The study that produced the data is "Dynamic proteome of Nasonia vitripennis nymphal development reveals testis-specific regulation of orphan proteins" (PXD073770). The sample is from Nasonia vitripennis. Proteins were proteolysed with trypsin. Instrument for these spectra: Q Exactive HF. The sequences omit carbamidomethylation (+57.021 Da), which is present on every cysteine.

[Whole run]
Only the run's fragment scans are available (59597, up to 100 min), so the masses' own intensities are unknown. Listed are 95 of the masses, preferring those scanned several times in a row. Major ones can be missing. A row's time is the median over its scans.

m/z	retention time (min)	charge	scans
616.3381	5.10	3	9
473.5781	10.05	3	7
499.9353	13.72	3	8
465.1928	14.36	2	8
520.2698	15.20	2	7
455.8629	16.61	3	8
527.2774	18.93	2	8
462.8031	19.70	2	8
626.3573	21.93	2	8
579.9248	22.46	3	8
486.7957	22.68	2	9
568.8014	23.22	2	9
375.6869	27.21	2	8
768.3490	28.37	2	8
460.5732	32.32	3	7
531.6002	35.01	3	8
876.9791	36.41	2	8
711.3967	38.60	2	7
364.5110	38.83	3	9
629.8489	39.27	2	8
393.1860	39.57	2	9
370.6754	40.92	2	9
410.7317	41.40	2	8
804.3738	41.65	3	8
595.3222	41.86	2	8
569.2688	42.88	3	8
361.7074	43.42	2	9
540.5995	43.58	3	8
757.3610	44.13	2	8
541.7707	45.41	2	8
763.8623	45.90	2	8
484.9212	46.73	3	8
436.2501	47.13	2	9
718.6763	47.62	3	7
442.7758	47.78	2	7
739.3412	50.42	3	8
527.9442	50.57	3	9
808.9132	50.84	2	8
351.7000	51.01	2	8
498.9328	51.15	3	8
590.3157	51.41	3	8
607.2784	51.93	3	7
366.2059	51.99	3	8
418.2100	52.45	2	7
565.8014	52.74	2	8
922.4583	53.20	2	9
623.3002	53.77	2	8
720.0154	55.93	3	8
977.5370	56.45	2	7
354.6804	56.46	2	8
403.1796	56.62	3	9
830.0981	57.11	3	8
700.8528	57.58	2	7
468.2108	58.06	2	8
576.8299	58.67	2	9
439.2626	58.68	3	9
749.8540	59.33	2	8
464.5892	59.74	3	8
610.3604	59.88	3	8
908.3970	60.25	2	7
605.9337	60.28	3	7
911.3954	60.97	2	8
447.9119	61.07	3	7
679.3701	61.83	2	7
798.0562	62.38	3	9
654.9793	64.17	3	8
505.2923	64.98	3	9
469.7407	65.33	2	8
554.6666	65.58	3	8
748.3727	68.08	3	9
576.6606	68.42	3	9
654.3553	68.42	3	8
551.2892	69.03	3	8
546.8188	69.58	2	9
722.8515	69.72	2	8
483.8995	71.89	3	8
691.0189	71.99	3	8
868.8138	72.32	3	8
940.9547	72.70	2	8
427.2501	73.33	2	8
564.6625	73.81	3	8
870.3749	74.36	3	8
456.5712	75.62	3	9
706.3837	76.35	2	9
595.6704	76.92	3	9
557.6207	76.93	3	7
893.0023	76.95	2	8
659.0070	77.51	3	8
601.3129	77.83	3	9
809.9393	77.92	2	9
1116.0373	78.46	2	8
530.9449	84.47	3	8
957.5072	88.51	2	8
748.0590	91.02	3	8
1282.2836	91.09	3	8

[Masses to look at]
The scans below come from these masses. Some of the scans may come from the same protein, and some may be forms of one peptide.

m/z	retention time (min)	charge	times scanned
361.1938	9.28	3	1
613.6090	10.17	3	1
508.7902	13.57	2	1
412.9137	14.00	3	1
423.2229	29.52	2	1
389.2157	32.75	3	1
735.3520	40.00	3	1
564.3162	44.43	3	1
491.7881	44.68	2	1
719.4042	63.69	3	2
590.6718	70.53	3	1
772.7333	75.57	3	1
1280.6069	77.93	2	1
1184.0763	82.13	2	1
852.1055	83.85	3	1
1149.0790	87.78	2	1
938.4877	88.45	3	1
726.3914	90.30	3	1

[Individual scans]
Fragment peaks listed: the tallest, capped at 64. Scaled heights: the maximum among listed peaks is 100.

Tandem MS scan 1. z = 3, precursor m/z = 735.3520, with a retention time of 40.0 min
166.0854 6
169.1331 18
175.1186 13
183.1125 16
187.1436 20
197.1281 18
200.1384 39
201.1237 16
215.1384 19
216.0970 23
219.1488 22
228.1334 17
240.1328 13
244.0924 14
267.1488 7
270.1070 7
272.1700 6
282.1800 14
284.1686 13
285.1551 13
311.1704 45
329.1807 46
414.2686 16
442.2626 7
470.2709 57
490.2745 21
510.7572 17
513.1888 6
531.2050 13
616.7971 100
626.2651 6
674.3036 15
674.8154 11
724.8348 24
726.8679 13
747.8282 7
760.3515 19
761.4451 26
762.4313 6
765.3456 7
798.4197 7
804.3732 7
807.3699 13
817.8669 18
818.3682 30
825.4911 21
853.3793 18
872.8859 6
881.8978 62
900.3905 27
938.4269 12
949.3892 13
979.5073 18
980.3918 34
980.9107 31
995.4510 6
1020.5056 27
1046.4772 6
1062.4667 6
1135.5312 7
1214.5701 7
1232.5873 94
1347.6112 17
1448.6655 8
Possible sequences:
  ITNLGADATDPDGSDYKPTPR (99%)
Peak identities: y11++ (616.7971), y11 (1232.5873), y17++ (881.8978), y4 (470.2709), b3 (329.1807), b3-H2O (311.1704), int(NL-CO) (200.1384), y15++ iso1 (818.3682), y9 (1020.5056), y13++ (724.8348), int(TN) (216.0970), a2 (187.1436), y14++ (760.3515), b2 (215.1384), y15++ (817.8669), y16++ (853.3793), b2-H2O (197.1281), y9++ (510.7572), int(NL) (228.1334), y12 (1347.6112), a4 (414.2686), y12++ (674.3036), int(GAD) (244.0924), int(NLG) (285.1551), y1 (175.1186), y18++ (938.4269), y13 (1448.6655), int(PDG) (270.1070), b4 (442.2626), y11-H2O (1214.5701), y10 (1135.5312), y17-H2O++ (872.8859), y2 (272.1700), y19++ (995.4510)

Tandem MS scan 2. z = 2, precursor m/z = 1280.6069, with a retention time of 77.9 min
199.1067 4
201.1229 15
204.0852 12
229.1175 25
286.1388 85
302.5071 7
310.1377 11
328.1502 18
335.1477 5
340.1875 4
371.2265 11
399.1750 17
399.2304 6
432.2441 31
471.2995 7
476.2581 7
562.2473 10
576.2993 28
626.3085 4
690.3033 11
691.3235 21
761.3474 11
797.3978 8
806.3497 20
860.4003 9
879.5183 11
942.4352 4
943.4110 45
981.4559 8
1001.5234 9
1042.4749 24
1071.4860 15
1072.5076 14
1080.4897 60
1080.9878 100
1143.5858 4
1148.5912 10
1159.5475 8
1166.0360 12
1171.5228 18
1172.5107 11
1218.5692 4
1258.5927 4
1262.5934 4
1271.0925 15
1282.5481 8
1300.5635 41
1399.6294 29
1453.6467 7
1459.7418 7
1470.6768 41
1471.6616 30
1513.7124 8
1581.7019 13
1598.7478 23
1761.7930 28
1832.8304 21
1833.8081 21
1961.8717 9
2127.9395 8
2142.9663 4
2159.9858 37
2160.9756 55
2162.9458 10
Possible sequences:
  DLGLPTEAYQAVEEVHDDGSPTSK at M+2 (99%)
Peak identities: y20++ iso1 (1080.9878), b3 (286.1388), y20++ (1080.4897), y20 iso1 (2160.9756), y9 (943.4110), y12 (1300.5635), y14 (1470.6768), y20 (2159.9858), y4 (432.2441), y13 (1399.6294), y16 (1761.7930), y6 (576.2993), b2 (229.1175), y10 (1042.4749), y15 (1598.7478), y17 (1832.8304), y7 (691.3235), y8 (806.3497), y11 (1171.5228), int(PTE) (328.1502), b10-NH3 (1071.4860), precursor-NH3++ (1271.0925), a2 (201.1229), y15-NH3 (1581.7019), int(PTE-H2O) (310.1377), a4 (371.2265), int(PTEAY) (562.2473), y18 (1961.8717), y12-H2O (1282.5481), b11 (1159.5475), y18++ (981.4559), b8 (797.3978), y14-NH3 (1453.6467), b4 (399.2304), int(PT) (199.1067), y20-NH3 (2142.9663)

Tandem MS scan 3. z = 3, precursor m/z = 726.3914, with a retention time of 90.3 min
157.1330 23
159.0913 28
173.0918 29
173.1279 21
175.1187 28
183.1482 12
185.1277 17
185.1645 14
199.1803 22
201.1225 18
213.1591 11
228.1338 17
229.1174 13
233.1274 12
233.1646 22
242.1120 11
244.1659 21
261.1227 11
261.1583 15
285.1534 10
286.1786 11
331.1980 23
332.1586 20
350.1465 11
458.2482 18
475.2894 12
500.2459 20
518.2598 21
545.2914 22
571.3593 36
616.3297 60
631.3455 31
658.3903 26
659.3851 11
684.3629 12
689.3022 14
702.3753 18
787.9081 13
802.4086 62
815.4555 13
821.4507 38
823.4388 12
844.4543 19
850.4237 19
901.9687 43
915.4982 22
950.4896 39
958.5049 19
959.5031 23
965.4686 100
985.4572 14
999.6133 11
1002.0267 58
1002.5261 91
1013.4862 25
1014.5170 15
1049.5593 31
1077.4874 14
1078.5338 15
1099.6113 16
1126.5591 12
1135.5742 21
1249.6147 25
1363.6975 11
Possible sequences:
  IAPYASVIINGIYWAVDSPK (99%)
Peak identities: y8 (965.4686), y7 (802.4086), y6 (616.3297), int(PYASVI) (631.3455), immonium W (159.0913), y11 (1249.6147), y3 (331.1980), a2 (157.1330), y5 (545.2914), y10 (1135.5742), y2 (244.1659), int(PYASV) (518.2598), int(APY) (332.1586), b7 (702.3753), b2 (185.1277), b11 (1099.6113), b8 (815.4555), b7-H2O (684.3629), int(ING) (285.1534)

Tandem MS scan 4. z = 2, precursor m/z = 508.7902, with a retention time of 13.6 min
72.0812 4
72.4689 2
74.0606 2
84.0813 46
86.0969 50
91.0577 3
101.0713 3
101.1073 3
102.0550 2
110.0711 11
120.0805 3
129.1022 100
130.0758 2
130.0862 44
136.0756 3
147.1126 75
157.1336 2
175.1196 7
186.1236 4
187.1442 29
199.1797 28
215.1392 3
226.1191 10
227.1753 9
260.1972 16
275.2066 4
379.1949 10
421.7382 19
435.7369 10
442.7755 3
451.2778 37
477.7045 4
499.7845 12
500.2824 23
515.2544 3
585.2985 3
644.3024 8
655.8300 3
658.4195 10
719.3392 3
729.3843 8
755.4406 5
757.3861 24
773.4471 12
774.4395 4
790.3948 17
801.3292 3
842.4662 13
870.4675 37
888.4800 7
Possible sequences:
  DKDRELLK (99%)
Peak identities: y1-H2O (129.1022), y1 (147.1126), immonium L/I (86.0969), immonium K-NH3 (84.0813), y1-NH3 (130.0862), y7++ (451.2778), b7 (870.4675), int(LL-CO) (199.1797), b6 (757.3861), precursor-NH3++ (500.2824), y2 (260.1972), a7 (842.4662), precursor-H2O++ (499.7845), y6 (773.4471), b7++ (435.7369), b2-H2O (226.1191), y5 (658.4195), b6++ (379.1949), int(LL) (227.1753), b5 (644.3024), a6 (729.3843), y6-H2O (755.4406), b4 (515.2544), immonium K (101.1073), immonium E (102.0550)

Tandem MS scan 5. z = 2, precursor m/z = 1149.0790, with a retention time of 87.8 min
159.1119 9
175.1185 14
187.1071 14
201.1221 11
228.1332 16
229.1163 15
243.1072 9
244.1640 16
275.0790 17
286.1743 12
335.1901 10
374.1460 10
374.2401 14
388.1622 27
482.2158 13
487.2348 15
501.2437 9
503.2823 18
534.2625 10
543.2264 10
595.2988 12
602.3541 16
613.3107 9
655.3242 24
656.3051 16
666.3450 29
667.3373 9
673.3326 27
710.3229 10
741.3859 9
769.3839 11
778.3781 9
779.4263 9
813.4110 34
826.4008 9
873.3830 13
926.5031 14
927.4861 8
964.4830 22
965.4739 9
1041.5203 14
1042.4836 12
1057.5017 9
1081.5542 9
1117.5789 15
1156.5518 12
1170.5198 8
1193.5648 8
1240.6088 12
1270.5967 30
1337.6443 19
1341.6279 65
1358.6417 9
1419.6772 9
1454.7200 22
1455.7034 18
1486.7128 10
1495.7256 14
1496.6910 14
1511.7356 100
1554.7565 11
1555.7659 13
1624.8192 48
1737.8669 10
Possible sequences:
  SVVCNLLGLANDDIFYENLK (99%)
Peak identities: y13 (1511.7356), y11 (1341.6279), y14 (1624.8192), y6 (813.4110), y10 (1270.5967), y5 (666.3450), b6 (673.3326), int(CNL) (388.1622), b6-H2O (655.3242), y12 (1454.7200), y4 (503.2823), int(CN) (275.0790), b6-NH3 (656.3051), int(NL) (228.1332), int(DI) (229.1163), int(VCNL) (487.2348), y7 (926.5031), y3 (374.2401), y8 (1041.5203), b2 (187.1071), y9 (1156.5518), b3 (286.1743), int(DI-CO) (201.1221), b7-NH3 (769.3839), b5-NH3 (543.2264), int(VCN) (374.1460), a2 (159.1119)

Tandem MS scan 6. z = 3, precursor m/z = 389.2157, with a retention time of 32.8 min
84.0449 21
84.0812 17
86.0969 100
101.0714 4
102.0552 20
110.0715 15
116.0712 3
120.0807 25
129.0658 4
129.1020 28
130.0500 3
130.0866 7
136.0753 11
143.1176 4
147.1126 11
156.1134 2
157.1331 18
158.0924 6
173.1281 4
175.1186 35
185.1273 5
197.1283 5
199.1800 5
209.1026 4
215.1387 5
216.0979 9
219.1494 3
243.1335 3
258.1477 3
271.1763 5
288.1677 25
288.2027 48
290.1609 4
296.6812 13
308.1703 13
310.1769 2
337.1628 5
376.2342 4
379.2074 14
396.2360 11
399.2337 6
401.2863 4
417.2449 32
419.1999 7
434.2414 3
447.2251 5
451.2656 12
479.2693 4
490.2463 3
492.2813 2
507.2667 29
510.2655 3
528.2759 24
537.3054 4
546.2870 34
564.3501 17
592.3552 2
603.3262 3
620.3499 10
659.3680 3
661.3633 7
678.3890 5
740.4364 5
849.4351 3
Possible sequences:
  GLHAQIEEIR (99%)
Peak identities: immonium L/I (86.0969), y2 (288.2027), y1 (175.1186), y4 (546.2870), y3 (417.2449), b5 (507.2667), y4-H2O (528.2759), immonium E-H2O (84.0449), immonium E (102.0552), immonium H (110.0715), b4 (379.2074), b3 (308.1703), b6 (620.3499), y1-NH3 (158.0924), y3-H2O (399.2337), int(HAQ) (337.1628), y2-NH3 (271.1763), int(IE-CO) (215.1387), b3-H2O (290.1609), immonium Q (101.0714), a5 (479.2693), int(HA) (209.1026), a2 (143.1176), y5 (659.3680), int(IE) (243.1335), b6-NH3 (603.3262), a6 (592.3552)

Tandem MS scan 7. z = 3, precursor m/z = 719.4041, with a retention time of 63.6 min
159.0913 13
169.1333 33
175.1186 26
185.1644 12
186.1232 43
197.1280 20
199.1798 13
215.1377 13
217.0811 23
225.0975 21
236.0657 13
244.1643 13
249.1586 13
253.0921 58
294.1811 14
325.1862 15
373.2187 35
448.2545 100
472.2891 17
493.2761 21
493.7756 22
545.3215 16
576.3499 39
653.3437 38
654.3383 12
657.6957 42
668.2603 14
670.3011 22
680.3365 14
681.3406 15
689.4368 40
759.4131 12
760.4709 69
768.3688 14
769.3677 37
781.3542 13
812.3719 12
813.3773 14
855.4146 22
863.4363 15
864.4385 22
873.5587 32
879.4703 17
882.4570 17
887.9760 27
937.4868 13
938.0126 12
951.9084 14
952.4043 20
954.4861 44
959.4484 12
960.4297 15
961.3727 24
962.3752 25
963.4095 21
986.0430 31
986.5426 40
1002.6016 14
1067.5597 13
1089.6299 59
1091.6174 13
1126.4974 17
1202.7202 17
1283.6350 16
Possible sequences:
  GKPVQETDVISELALKPGFK (99%)
Peak identities: y4 (448.2545), y7 (760.4709), y10 (1089.6299), b9 (954.4861), b2 (186.1232), y18+++ (657.6957), y18++ iso1 (986.5426), y6 (689.4368), y5 (576.3499), int(PV-CO) (169.1333), y8 (873.5587), y18++ (986.0430), y16++ (887.9760), int(TD) (217.0811), b8 (855.4146), int(PVQETD) (670.3011), b5-NH3 (493.2761), int(PV) (197.1280), y16-NH3++ (879.4703), y11 (1202.7202), b12 (1283.6350), y10++ (545.3215), int(PVQ) (325.1862), y9 (1002.6016), y2 (294.1811), b10 (1067.5597)

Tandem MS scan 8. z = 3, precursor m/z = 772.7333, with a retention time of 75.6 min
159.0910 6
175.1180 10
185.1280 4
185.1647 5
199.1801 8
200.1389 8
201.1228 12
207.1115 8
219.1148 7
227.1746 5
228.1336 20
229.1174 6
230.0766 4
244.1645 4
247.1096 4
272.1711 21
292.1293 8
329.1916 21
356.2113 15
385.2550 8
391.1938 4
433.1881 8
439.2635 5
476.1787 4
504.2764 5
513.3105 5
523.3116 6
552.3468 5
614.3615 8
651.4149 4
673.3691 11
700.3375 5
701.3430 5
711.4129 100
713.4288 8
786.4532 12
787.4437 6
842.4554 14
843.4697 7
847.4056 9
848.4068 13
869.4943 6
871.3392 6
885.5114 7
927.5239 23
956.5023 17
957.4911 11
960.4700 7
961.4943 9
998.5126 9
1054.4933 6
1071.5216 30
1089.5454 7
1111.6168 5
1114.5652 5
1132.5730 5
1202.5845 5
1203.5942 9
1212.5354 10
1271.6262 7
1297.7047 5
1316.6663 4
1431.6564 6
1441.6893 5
Possible sequences:
  SFKGPGVLVCSIDNMPTQLPR (99%)
Peak identities: y6 (711.4129), y9 (1071.5216), y2 (272.1711), y8 (956.5023), y6++ (356.2113), y7 (842.4554), b8 (786.4532), int(SI) (201.1228), b7 (673.3691), y1 (175.1180), a2 (207.1115), y5 (614.3615), y3 (385.2550), b9 (885.5114), y11 (1271.6262), int(ID) (229.1174), y9-NH3 (1054.4933), y12 (1431.6564), y4 (513.3105), b11 (1132.5730), b11-H2O (1114.5652), int(DN) (230.0766), int(CSID) (476.1787)

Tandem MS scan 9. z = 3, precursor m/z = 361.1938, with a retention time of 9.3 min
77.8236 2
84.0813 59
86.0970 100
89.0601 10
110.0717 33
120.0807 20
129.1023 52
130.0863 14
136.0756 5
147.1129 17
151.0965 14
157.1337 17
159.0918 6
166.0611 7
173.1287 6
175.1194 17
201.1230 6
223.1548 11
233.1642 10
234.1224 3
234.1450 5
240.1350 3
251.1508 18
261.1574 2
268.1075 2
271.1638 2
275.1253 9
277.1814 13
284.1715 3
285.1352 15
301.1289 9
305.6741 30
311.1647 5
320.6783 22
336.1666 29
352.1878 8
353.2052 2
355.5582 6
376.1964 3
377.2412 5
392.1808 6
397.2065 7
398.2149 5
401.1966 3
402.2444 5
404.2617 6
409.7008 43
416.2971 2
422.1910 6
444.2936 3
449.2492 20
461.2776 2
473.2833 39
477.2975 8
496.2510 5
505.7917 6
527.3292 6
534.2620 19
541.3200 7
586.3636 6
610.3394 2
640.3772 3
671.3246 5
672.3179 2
Possible sequences: none found

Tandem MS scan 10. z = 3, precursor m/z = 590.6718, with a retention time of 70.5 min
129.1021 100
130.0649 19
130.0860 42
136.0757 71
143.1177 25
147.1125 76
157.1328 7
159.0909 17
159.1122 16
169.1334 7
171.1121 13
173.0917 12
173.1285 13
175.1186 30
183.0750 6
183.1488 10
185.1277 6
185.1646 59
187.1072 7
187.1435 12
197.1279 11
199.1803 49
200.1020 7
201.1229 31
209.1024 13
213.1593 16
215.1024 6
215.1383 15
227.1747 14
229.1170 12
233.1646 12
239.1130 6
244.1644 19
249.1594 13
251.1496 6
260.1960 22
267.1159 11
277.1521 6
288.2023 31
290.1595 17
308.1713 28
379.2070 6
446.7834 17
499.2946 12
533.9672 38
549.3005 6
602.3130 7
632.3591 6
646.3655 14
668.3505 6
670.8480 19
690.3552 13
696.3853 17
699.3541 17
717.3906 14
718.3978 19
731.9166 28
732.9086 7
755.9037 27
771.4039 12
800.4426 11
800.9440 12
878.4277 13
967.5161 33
Possible sequences:
  GLHAQIEEIRSYLLK (90%)
Peak identities: y1-H2O (129.1021), y1 (147.1125), immonium Y (136.0757), y1-NH3 (130.0860), y13+++ (533.9672), y12++ (731.9166), b3 (308.1713), b13++ (755.9037), a2 (143.1177), y2 (260.1960), b3-H2O (290.1595), b12++ (699.3541), y7++ (446.7834), b2 (171.1121), b12-H2O++ (690.3552), b8 (878.4277), y13++ iso1 (800.9440), y3++ (187.1435), y13++ (800.4426), b4 (379.2070), y10++ (632.3591)

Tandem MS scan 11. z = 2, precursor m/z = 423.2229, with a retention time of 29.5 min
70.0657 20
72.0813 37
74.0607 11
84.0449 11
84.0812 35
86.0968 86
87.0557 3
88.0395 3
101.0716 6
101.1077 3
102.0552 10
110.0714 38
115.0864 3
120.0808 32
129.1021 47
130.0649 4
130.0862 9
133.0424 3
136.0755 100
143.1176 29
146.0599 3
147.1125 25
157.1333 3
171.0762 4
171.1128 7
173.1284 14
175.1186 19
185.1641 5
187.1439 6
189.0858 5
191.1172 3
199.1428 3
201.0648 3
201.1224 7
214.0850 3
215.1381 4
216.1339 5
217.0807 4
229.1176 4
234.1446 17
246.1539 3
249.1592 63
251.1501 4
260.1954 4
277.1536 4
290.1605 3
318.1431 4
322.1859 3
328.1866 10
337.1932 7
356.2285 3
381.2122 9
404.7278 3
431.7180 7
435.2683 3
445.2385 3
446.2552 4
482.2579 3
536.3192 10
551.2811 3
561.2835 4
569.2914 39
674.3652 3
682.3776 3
Possible sequences:
  YISTFSK (99%)
Peak identities: immonium Y (136.0755), immonium L/I (86.0968), a2 (249.1592), y1-H2O (129.1021), y5 (569.2914), immonium K-NH3 (84.0812), immonium F (120.0808), y1 (147.1125), y2 (234.1446), int(IS-CO) (173.1284), immonium T (74.0607), y1-NH3 (130.0862), y3 (381.2122), int(IS) (201.1224), y2-H2O (216.1339), int(ST) (189.0858), b2 (277.1536), int(ST-H2O) (171.0762), immonium K (101.1077), y5-H2O (551.2811), y6 (682.3776), y4 (482.2579)

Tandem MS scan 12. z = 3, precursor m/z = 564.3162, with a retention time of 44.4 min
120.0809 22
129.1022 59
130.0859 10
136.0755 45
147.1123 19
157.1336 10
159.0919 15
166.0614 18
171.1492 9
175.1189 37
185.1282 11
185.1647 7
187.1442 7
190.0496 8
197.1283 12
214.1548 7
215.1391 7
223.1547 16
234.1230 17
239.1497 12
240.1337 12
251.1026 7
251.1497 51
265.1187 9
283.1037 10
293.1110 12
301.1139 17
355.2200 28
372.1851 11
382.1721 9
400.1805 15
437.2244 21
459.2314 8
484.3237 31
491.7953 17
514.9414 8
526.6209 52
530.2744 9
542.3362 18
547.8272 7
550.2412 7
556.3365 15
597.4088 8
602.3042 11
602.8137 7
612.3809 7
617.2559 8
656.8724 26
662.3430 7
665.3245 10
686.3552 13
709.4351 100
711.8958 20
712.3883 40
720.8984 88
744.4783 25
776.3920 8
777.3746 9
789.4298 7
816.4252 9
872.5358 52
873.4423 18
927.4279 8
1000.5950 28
Possible sequences:
  LHQNDVAINELIRR (90%)
Peak identities: y12++ (720.8984), y13+++ (526.6209), b2 (251.1497), y12-NH3++ (712.3883), y1 (175.1189), y11++ (656.8724), y12-H2O++ (711.8958), y9++ (542.3362), a2 (223.1547), int(NDVA) (400.1805), y13++ (789.4298)
Looks chimeric with: KQQFLPVIR, charge 2, m/z 564.85; its peaks: y4 (484.3237), y5 (597.4088), y6 (744.4783), y7 (872.5358), y8 (1000.5950)

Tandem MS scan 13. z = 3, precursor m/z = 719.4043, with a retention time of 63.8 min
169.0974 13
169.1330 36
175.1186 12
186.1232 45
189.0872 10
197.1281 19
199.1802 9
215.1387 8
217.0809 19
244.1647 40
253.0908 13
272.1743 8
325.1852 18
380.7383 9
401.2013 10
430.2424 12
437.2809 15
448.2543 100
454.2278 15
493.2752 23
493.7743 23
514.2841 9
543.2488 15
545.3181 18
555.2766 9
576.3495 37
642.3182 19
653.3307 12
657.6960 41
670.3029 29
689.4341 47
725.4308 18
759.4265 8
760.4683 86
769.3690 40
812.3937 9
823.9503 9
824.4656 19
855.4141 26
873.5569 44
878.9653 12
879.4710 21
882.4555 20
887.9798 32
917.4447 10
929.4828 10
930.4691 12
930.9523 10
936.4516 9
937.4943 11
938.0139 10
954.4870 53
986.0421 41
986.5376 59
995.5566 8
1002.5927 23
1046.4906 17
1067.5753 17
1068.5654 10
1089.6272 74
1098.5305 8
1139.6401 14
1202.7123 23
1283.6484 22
The same precursor as scan 7 and at about the same time. Recurring here: scan 7's y8, y9, y10, y10++, y11, y16++, y18++ and y18+++.
Possible sequences:
  GKPVQETDVISELALKPGFK (99%)
Peak identities: y4 (448.2543), y7 (760.4683), y10 (1089.6272), y18++ iso1 (986.5376), b9 (954.4870), y6 (689.4341), b2 (186.1232), y8 (873.5569), y18++ (986.0421), y18+++ (657.6960), y5 (576.3495), int(PV-CO) (169.1330), y16++ (887.9798), int(PVQETD) (670.3029), b8 (855.4141), y11 (1202.7123), y9 (1002.5927), b5-NH3 (493.2752), b12 (1283.6484), y16-NH3++ (879.4710), int(PV) (197.1281), int(TD) (217.0809), int(PVQ) (325.1852), y10++ (545.3181), b10 (1067.5753), int(PVQE) (454.2278), y8++ (437.2809), b2-NH3 (169.0974), y4-H2O (430.2424), int(TD-CO) (189.0872), int(SELA) (401.2013), y15++ (823.9503), y7++ (380.7383), int(PVQET) (555.2766), y14++ (759.4265)

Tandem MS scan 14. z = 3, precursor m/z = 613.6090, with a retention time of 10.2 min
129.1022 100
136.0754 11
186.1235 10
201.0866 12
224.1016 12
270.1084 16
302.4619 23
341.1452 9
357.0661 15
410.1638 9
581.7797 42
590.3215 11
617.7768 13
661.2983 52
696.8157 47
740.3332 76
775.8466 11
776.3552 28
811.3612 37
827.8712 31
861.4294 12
Possible sequences:
  ESAASASNTSECNRPTR at M+1 (90%)
Peak identities: y13++ (740.3332), y11++ (661.2983), y12++ (696.8157), y15++ (811.3612), y14++ iso1 (776.3552), b3-H2O (270.1084), y10++ (617.7768), y14++ (775.8466), b4-H2O (341.1452)

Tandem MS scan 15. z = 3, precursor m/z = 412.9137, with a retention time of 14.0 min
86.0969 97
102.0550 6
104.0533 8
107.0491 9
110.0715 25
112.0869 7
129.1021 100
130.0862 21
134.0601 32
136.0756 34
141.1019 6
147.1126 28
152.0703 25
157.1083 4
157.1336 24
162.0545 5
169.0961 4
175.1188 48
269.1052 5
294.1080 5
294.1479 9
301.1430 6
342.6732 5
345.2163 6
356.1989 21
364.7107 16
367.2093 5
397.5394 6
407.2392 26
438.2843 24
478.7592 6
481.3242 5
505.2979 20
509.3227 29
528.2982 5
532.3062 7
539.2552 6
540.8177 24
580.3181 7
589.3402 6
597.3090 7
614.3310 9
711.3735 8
Possible sequences:
  RAPLAPSNVRR (99%)
Peak identities: immonium L/I (86.0969), y1 (175.1188), b5 (509.3227), precursor-NH3+++ (407.2392), b4 (438.2843), y10++ (540.8177), y6-NH3++ (356.1989), y9++ (505.2979), y6++ (364.7107), y5-NH3 (614.3310), y10-NH3++ (532.3062), immonium R-NH3 (112.0869), b6-NH3 (589.3402), int(AP-CO) (141.1019), a5 (481.3242), int(AP) (169.0961), y1-H2O (157.1083)

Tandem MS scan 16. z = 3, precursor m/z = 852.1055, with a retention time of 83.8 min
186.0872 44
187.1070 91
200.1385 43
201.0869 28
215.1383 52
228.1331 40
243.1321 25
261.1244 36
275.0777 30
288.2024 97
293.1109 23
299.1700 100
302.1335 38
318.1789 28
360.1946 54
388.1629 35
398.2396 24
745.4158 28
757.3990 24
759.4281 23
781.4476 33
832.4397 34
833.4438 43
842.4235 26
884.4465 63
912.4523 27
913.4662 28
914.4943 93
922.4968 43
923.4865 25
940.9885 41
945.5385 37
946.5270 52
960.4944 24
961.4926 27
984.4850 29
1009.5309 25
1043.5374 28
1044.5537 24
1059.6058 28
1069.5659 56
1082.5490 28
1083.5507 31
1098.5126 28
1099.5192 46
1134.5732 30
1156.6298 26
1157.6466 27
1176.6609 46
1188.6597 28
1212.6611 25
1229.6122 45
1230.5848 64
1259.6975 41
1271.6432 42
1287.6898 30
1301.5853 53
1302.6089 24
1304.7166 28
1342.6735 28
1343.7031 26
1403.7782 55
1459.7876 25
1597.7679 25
Possible sequences:
  SVVCNLLGLANDDIFYENLKQK at M+1 (90%)
Peak identities: b2 (187.1070), y15++ (884.4465), y8 (1069.5659), y7 (922.4968), y16++ (940.9885), y19++ (1134.5732), y13 (1597.7679), y6 (759.4281)

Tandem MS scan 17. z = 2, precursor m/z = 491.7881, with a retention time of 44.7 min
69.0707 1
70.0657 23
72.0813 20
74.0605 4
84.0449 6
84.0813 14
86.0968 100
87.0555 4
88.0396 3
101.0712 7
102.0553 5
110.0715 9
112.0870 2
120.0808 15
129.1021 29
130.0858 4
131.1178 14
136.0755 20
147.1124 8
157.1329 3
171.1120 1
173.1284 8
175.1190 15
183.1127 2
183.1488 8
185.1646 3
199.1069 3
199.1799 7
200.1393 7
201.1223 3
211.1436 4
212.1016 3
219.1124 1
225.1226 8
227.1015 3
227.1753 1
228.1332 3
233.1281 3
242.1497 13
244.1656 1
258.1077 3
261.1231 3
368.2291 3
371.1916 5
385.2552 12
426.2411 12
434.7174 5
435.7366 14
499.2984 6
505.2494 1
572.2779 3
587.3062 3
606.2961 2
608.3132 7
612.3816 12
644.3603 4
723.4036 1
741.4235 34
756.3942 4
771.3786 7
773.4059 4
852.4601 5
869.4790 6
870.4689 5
Possible sequences:
  IQELNPLR (99%)
Peak identities: immonium L/I (86.0968), y6 (741.4235), immonium P (70.0657), y1 (175.1190), b2 (242.1497), y5 (612.3816), y3 (385.2552), y7-H2O++ (426.2411), int(PL-CO) (183.1488), b2-NH3 (225.1226), int(LN-CO) (200.1393), immonium Q (101.0712), y4 (499.2984), immonium E-H2O (84.0449), y7 (869.4790), y7-NH3 (852.4601), b3 (371.1916), immonium E (102.0553), int(PL) (211.1436), immonium N (87.0555), int(QE) (258.1077), int(NP) (212.1016), int(LN) (228.1332), y3-NH3 (368.2291), immonium R-NH3 (112.0870)

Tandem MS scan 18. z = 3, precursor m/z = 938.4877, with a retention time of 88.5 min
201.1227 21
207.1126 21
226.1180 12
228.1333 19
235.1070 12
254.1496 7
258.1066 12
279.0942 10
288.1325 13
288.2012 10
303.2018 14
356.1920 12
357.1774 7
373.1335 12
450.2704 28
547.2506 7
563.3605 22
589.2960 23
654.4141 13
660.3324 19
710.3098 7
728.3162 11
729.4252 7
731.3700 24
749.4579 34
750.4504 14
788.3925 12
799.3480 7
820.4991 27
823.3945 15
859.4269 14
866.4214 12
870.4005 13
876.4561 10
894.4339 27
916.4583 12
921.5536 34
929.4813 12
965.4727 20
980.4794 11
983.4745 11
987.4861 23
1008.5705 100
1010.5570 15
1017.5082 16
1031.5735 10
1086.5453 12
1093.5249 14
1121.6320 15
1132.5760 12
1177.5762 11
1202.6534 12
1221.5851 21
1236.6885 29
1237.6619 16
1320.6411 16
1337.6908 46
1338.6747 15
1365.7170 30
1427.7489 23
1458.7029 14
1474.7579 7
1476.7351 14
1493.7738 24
Possible sequences:
  AYPAGSYLAAGAQVQEDISTASVIFGVK (99%)
Peak identities: y10 (1008.5705), y7 (749.4579), y9 (921.5536), y13 (1365.7170), y12 (1236.6885), y4 (450.2704), y8 (820.4991), b9 (894.4339), y14 (1493.7738), int(PAGSYL) (589.2960), y5 (563.3605), a2 (207.1126), b13 (1221.5851), int(IS) (201.1227), b10 (965.4727), int(QV) (228.1333), b14 (1320.6411), b8 (823.3945), y3 (303.2018), y14-NH3 (1476.7351), b12 (1093.5249), int(PAG) (226.1180), y18-NH3++ (916.4583), int(QE) (258.1066), b2 (235.1070), int(QVQ) (356.1920), int(QED) (373.1335), int(VQE) (357.1774), b7 (710.3098), b6 (547.2506)

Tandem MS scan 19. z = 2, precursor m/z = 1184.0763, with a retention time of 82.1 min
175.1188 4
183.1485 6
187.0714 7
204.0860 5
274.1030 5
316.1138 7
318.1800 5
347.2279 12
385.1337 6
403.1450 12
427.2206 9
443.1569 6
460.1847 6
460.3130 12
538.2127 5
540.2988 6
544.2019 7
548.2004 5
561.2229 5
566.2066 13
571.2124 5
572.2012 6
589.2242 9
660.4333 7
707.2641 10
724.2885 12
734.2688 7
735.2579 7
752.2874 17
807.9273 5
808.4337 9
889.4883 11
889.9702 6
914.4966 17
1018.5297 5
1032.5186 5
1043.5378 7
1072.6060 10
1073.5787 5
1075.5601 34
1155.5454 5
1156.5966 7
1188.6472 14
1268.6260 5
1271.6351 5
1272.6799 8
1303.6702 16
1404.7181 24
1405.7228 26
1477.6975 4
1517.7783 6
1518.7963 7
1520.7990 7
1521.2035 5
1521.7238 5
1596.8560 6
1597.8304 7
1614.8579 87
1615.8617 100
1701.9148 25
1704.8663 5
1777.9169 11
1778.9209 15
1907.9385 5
Possible sequences:
  WSGEEYPITDIGENDTVLSLK at M+1 (99%)
Peak identities: y15 iso1 (1615.8617), y15 (1614.8579), y10 (1075.5601), y13 iso1 (1405.7228), y13 (1404.7181), b6 (752.2874), y12 (1303.6702), y16 iso1 (1778.9209), y11 (1188.6472), y3 (347.2279), a6 (724.2885), y4 (460.3130), int(SGEE) (403.1450), y8 (889.4883), y16 (1777.9169), int(PITD) (427.2206), b5 (589.2242), y15++ iso1 (808.4337), int(GEE) (316.1138), y6 (660.4333), int(GE) (187.0714), y15-NH3 (1597.8304), b6-H2O (734.2688), y15-H2O (1596.8560), b4 (460.1847), y14 (1517.7783), int(PITDI) (540.2988), y15++ (807.9273), b5-H2O (571.2124), int(SGE) (274.1030), y9 (1018.5297)

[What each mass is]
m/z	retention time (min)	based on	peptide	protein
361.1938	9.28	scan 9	unlabelled	-
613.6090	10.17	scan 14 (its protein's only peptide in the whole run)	ESAASASNTSECNRPTR at M+1	BRISC complex subunit FAM175B helical domain-containing protein (A0A7M7QG76) (rests on one peptide)
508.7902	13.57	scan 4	DKDRELLK	Ubiquitin-like domain-containing CTD phosphatase 1 (A0A7M7GI27)
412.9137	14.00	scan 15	RAPLAPSNVRR	Alpha-aminoadipic semialdehyde synthase, mitochondrial (A0A7M7H1B9)
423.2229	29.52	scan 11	YISTFSK	Alpha-aminoadipic semialdehyde synthase, mitochondrial (A0A7M7H1B9)
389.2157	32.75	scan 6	GLHAQIEEIR	26S proteasome non-ATPase regulatory subunit 7 (A0A7M7H5H6)
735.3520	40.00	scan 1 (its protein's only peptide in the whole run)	ITNLGADATDPDGSDYKPTPR	BRISC complex subunit FAM175B helical domain-containing protein (A0A7M7QG76) (rests on one peptide)
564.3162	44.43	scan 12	LHQNDVAINELIRR	26S proteasome non-ATPase regulatory subunit 7 (A0A7M7H5H6)
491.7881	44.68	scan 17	IQELNPLR	Ubiquitin-like domain-containing CTD phosphatase 1 (A0A7M7GI27)
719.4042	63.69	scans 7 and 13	GKPVQETDVISELALKPGFK	Ubiquitin-like domain-containing CTD phosphatase 1 (A0A7M7GI27)
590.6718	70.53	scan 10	GLHAQIEEIRSYLLK	26S proteasome non-ATPase regulatory subunit 7 (A0A7M7H5H6)
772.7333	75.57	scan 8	SFKGPGVLVCSIDNMPTQLPR	Alpha-aminoadipic semialdehyde synthase, mitochondrial (A0A7M7H1B9)
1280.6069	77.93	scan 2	DLGLPTEAYQAVEEVHDDGSPTSK at M+2	26S proteasome non-ATPase regulatory subunit 7 (A0A7M7H5H6)
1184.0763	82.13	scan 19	WSGEEYPITDIGENDTVLSLK at M+1	Ubiquitin-like domain-containing CTD phosphatase 1 (A0A7M7GI27)
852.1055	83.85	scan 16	SVVCNLLGLANDDIFYENLKQK at M+1	Alpha-aminoadipic semialdehyde synthase, mitochondrial (A0A7M7H1B9)
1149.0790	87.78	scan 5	SVVCNLLGLANDDIFYENLK	Alpha-aminoadipic semialdehyde synthase, mitochondrial (A0A7M7H1B9)
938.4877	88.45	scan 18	AYPAGSYLAAGAQVQEDISTASVIFGVK	Alpha-aminoadipic semialdehyde synthase, mitochondrial (A0A7M7H1B9)
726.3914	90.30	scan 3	IAPYASVIINGIYWAVDSPK	Alpha-aminoadipic semialdehyde synthase, mitochondrial (A0A7M7H1B9)

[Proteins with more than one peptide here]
- Scans 1 and 14: 2 peptides of BRISC complex subunit FAM175B helical domain-containing protein (A0A7M7QG76). These scans cover residues 276-296 and 472-488 of its 521 residues.
- Scans 2, 6, 10 and 12: 4 peptides of 26S proteasome non-ATPase regulatory subunit 7 (100114199, A0A7M7H5H6). These scans cover residues 104-117, 133-156 and 203-217 of its 317 residues.
- Scans 3, 5, 8, 11, 15, 16 and 18: 7 peptides of Alpha-aminoadipic semialdehyde synthase, mitochondrial (100123521, A0A7M7H1B9). These scans cover residues 70-80, 97-124, 322-328, 330-349, 421-441 and 799-820 of its 962 residues.
- Scans 4, 7, 13, 17 and 19: 4 peptides of Ubiquitin-like domain-containing CTD phosphatase 1 (100114521, A0A7M7GI27). These scans cover residues 11-31, 54-73, 129-136 and 280-287 of its 333 residues.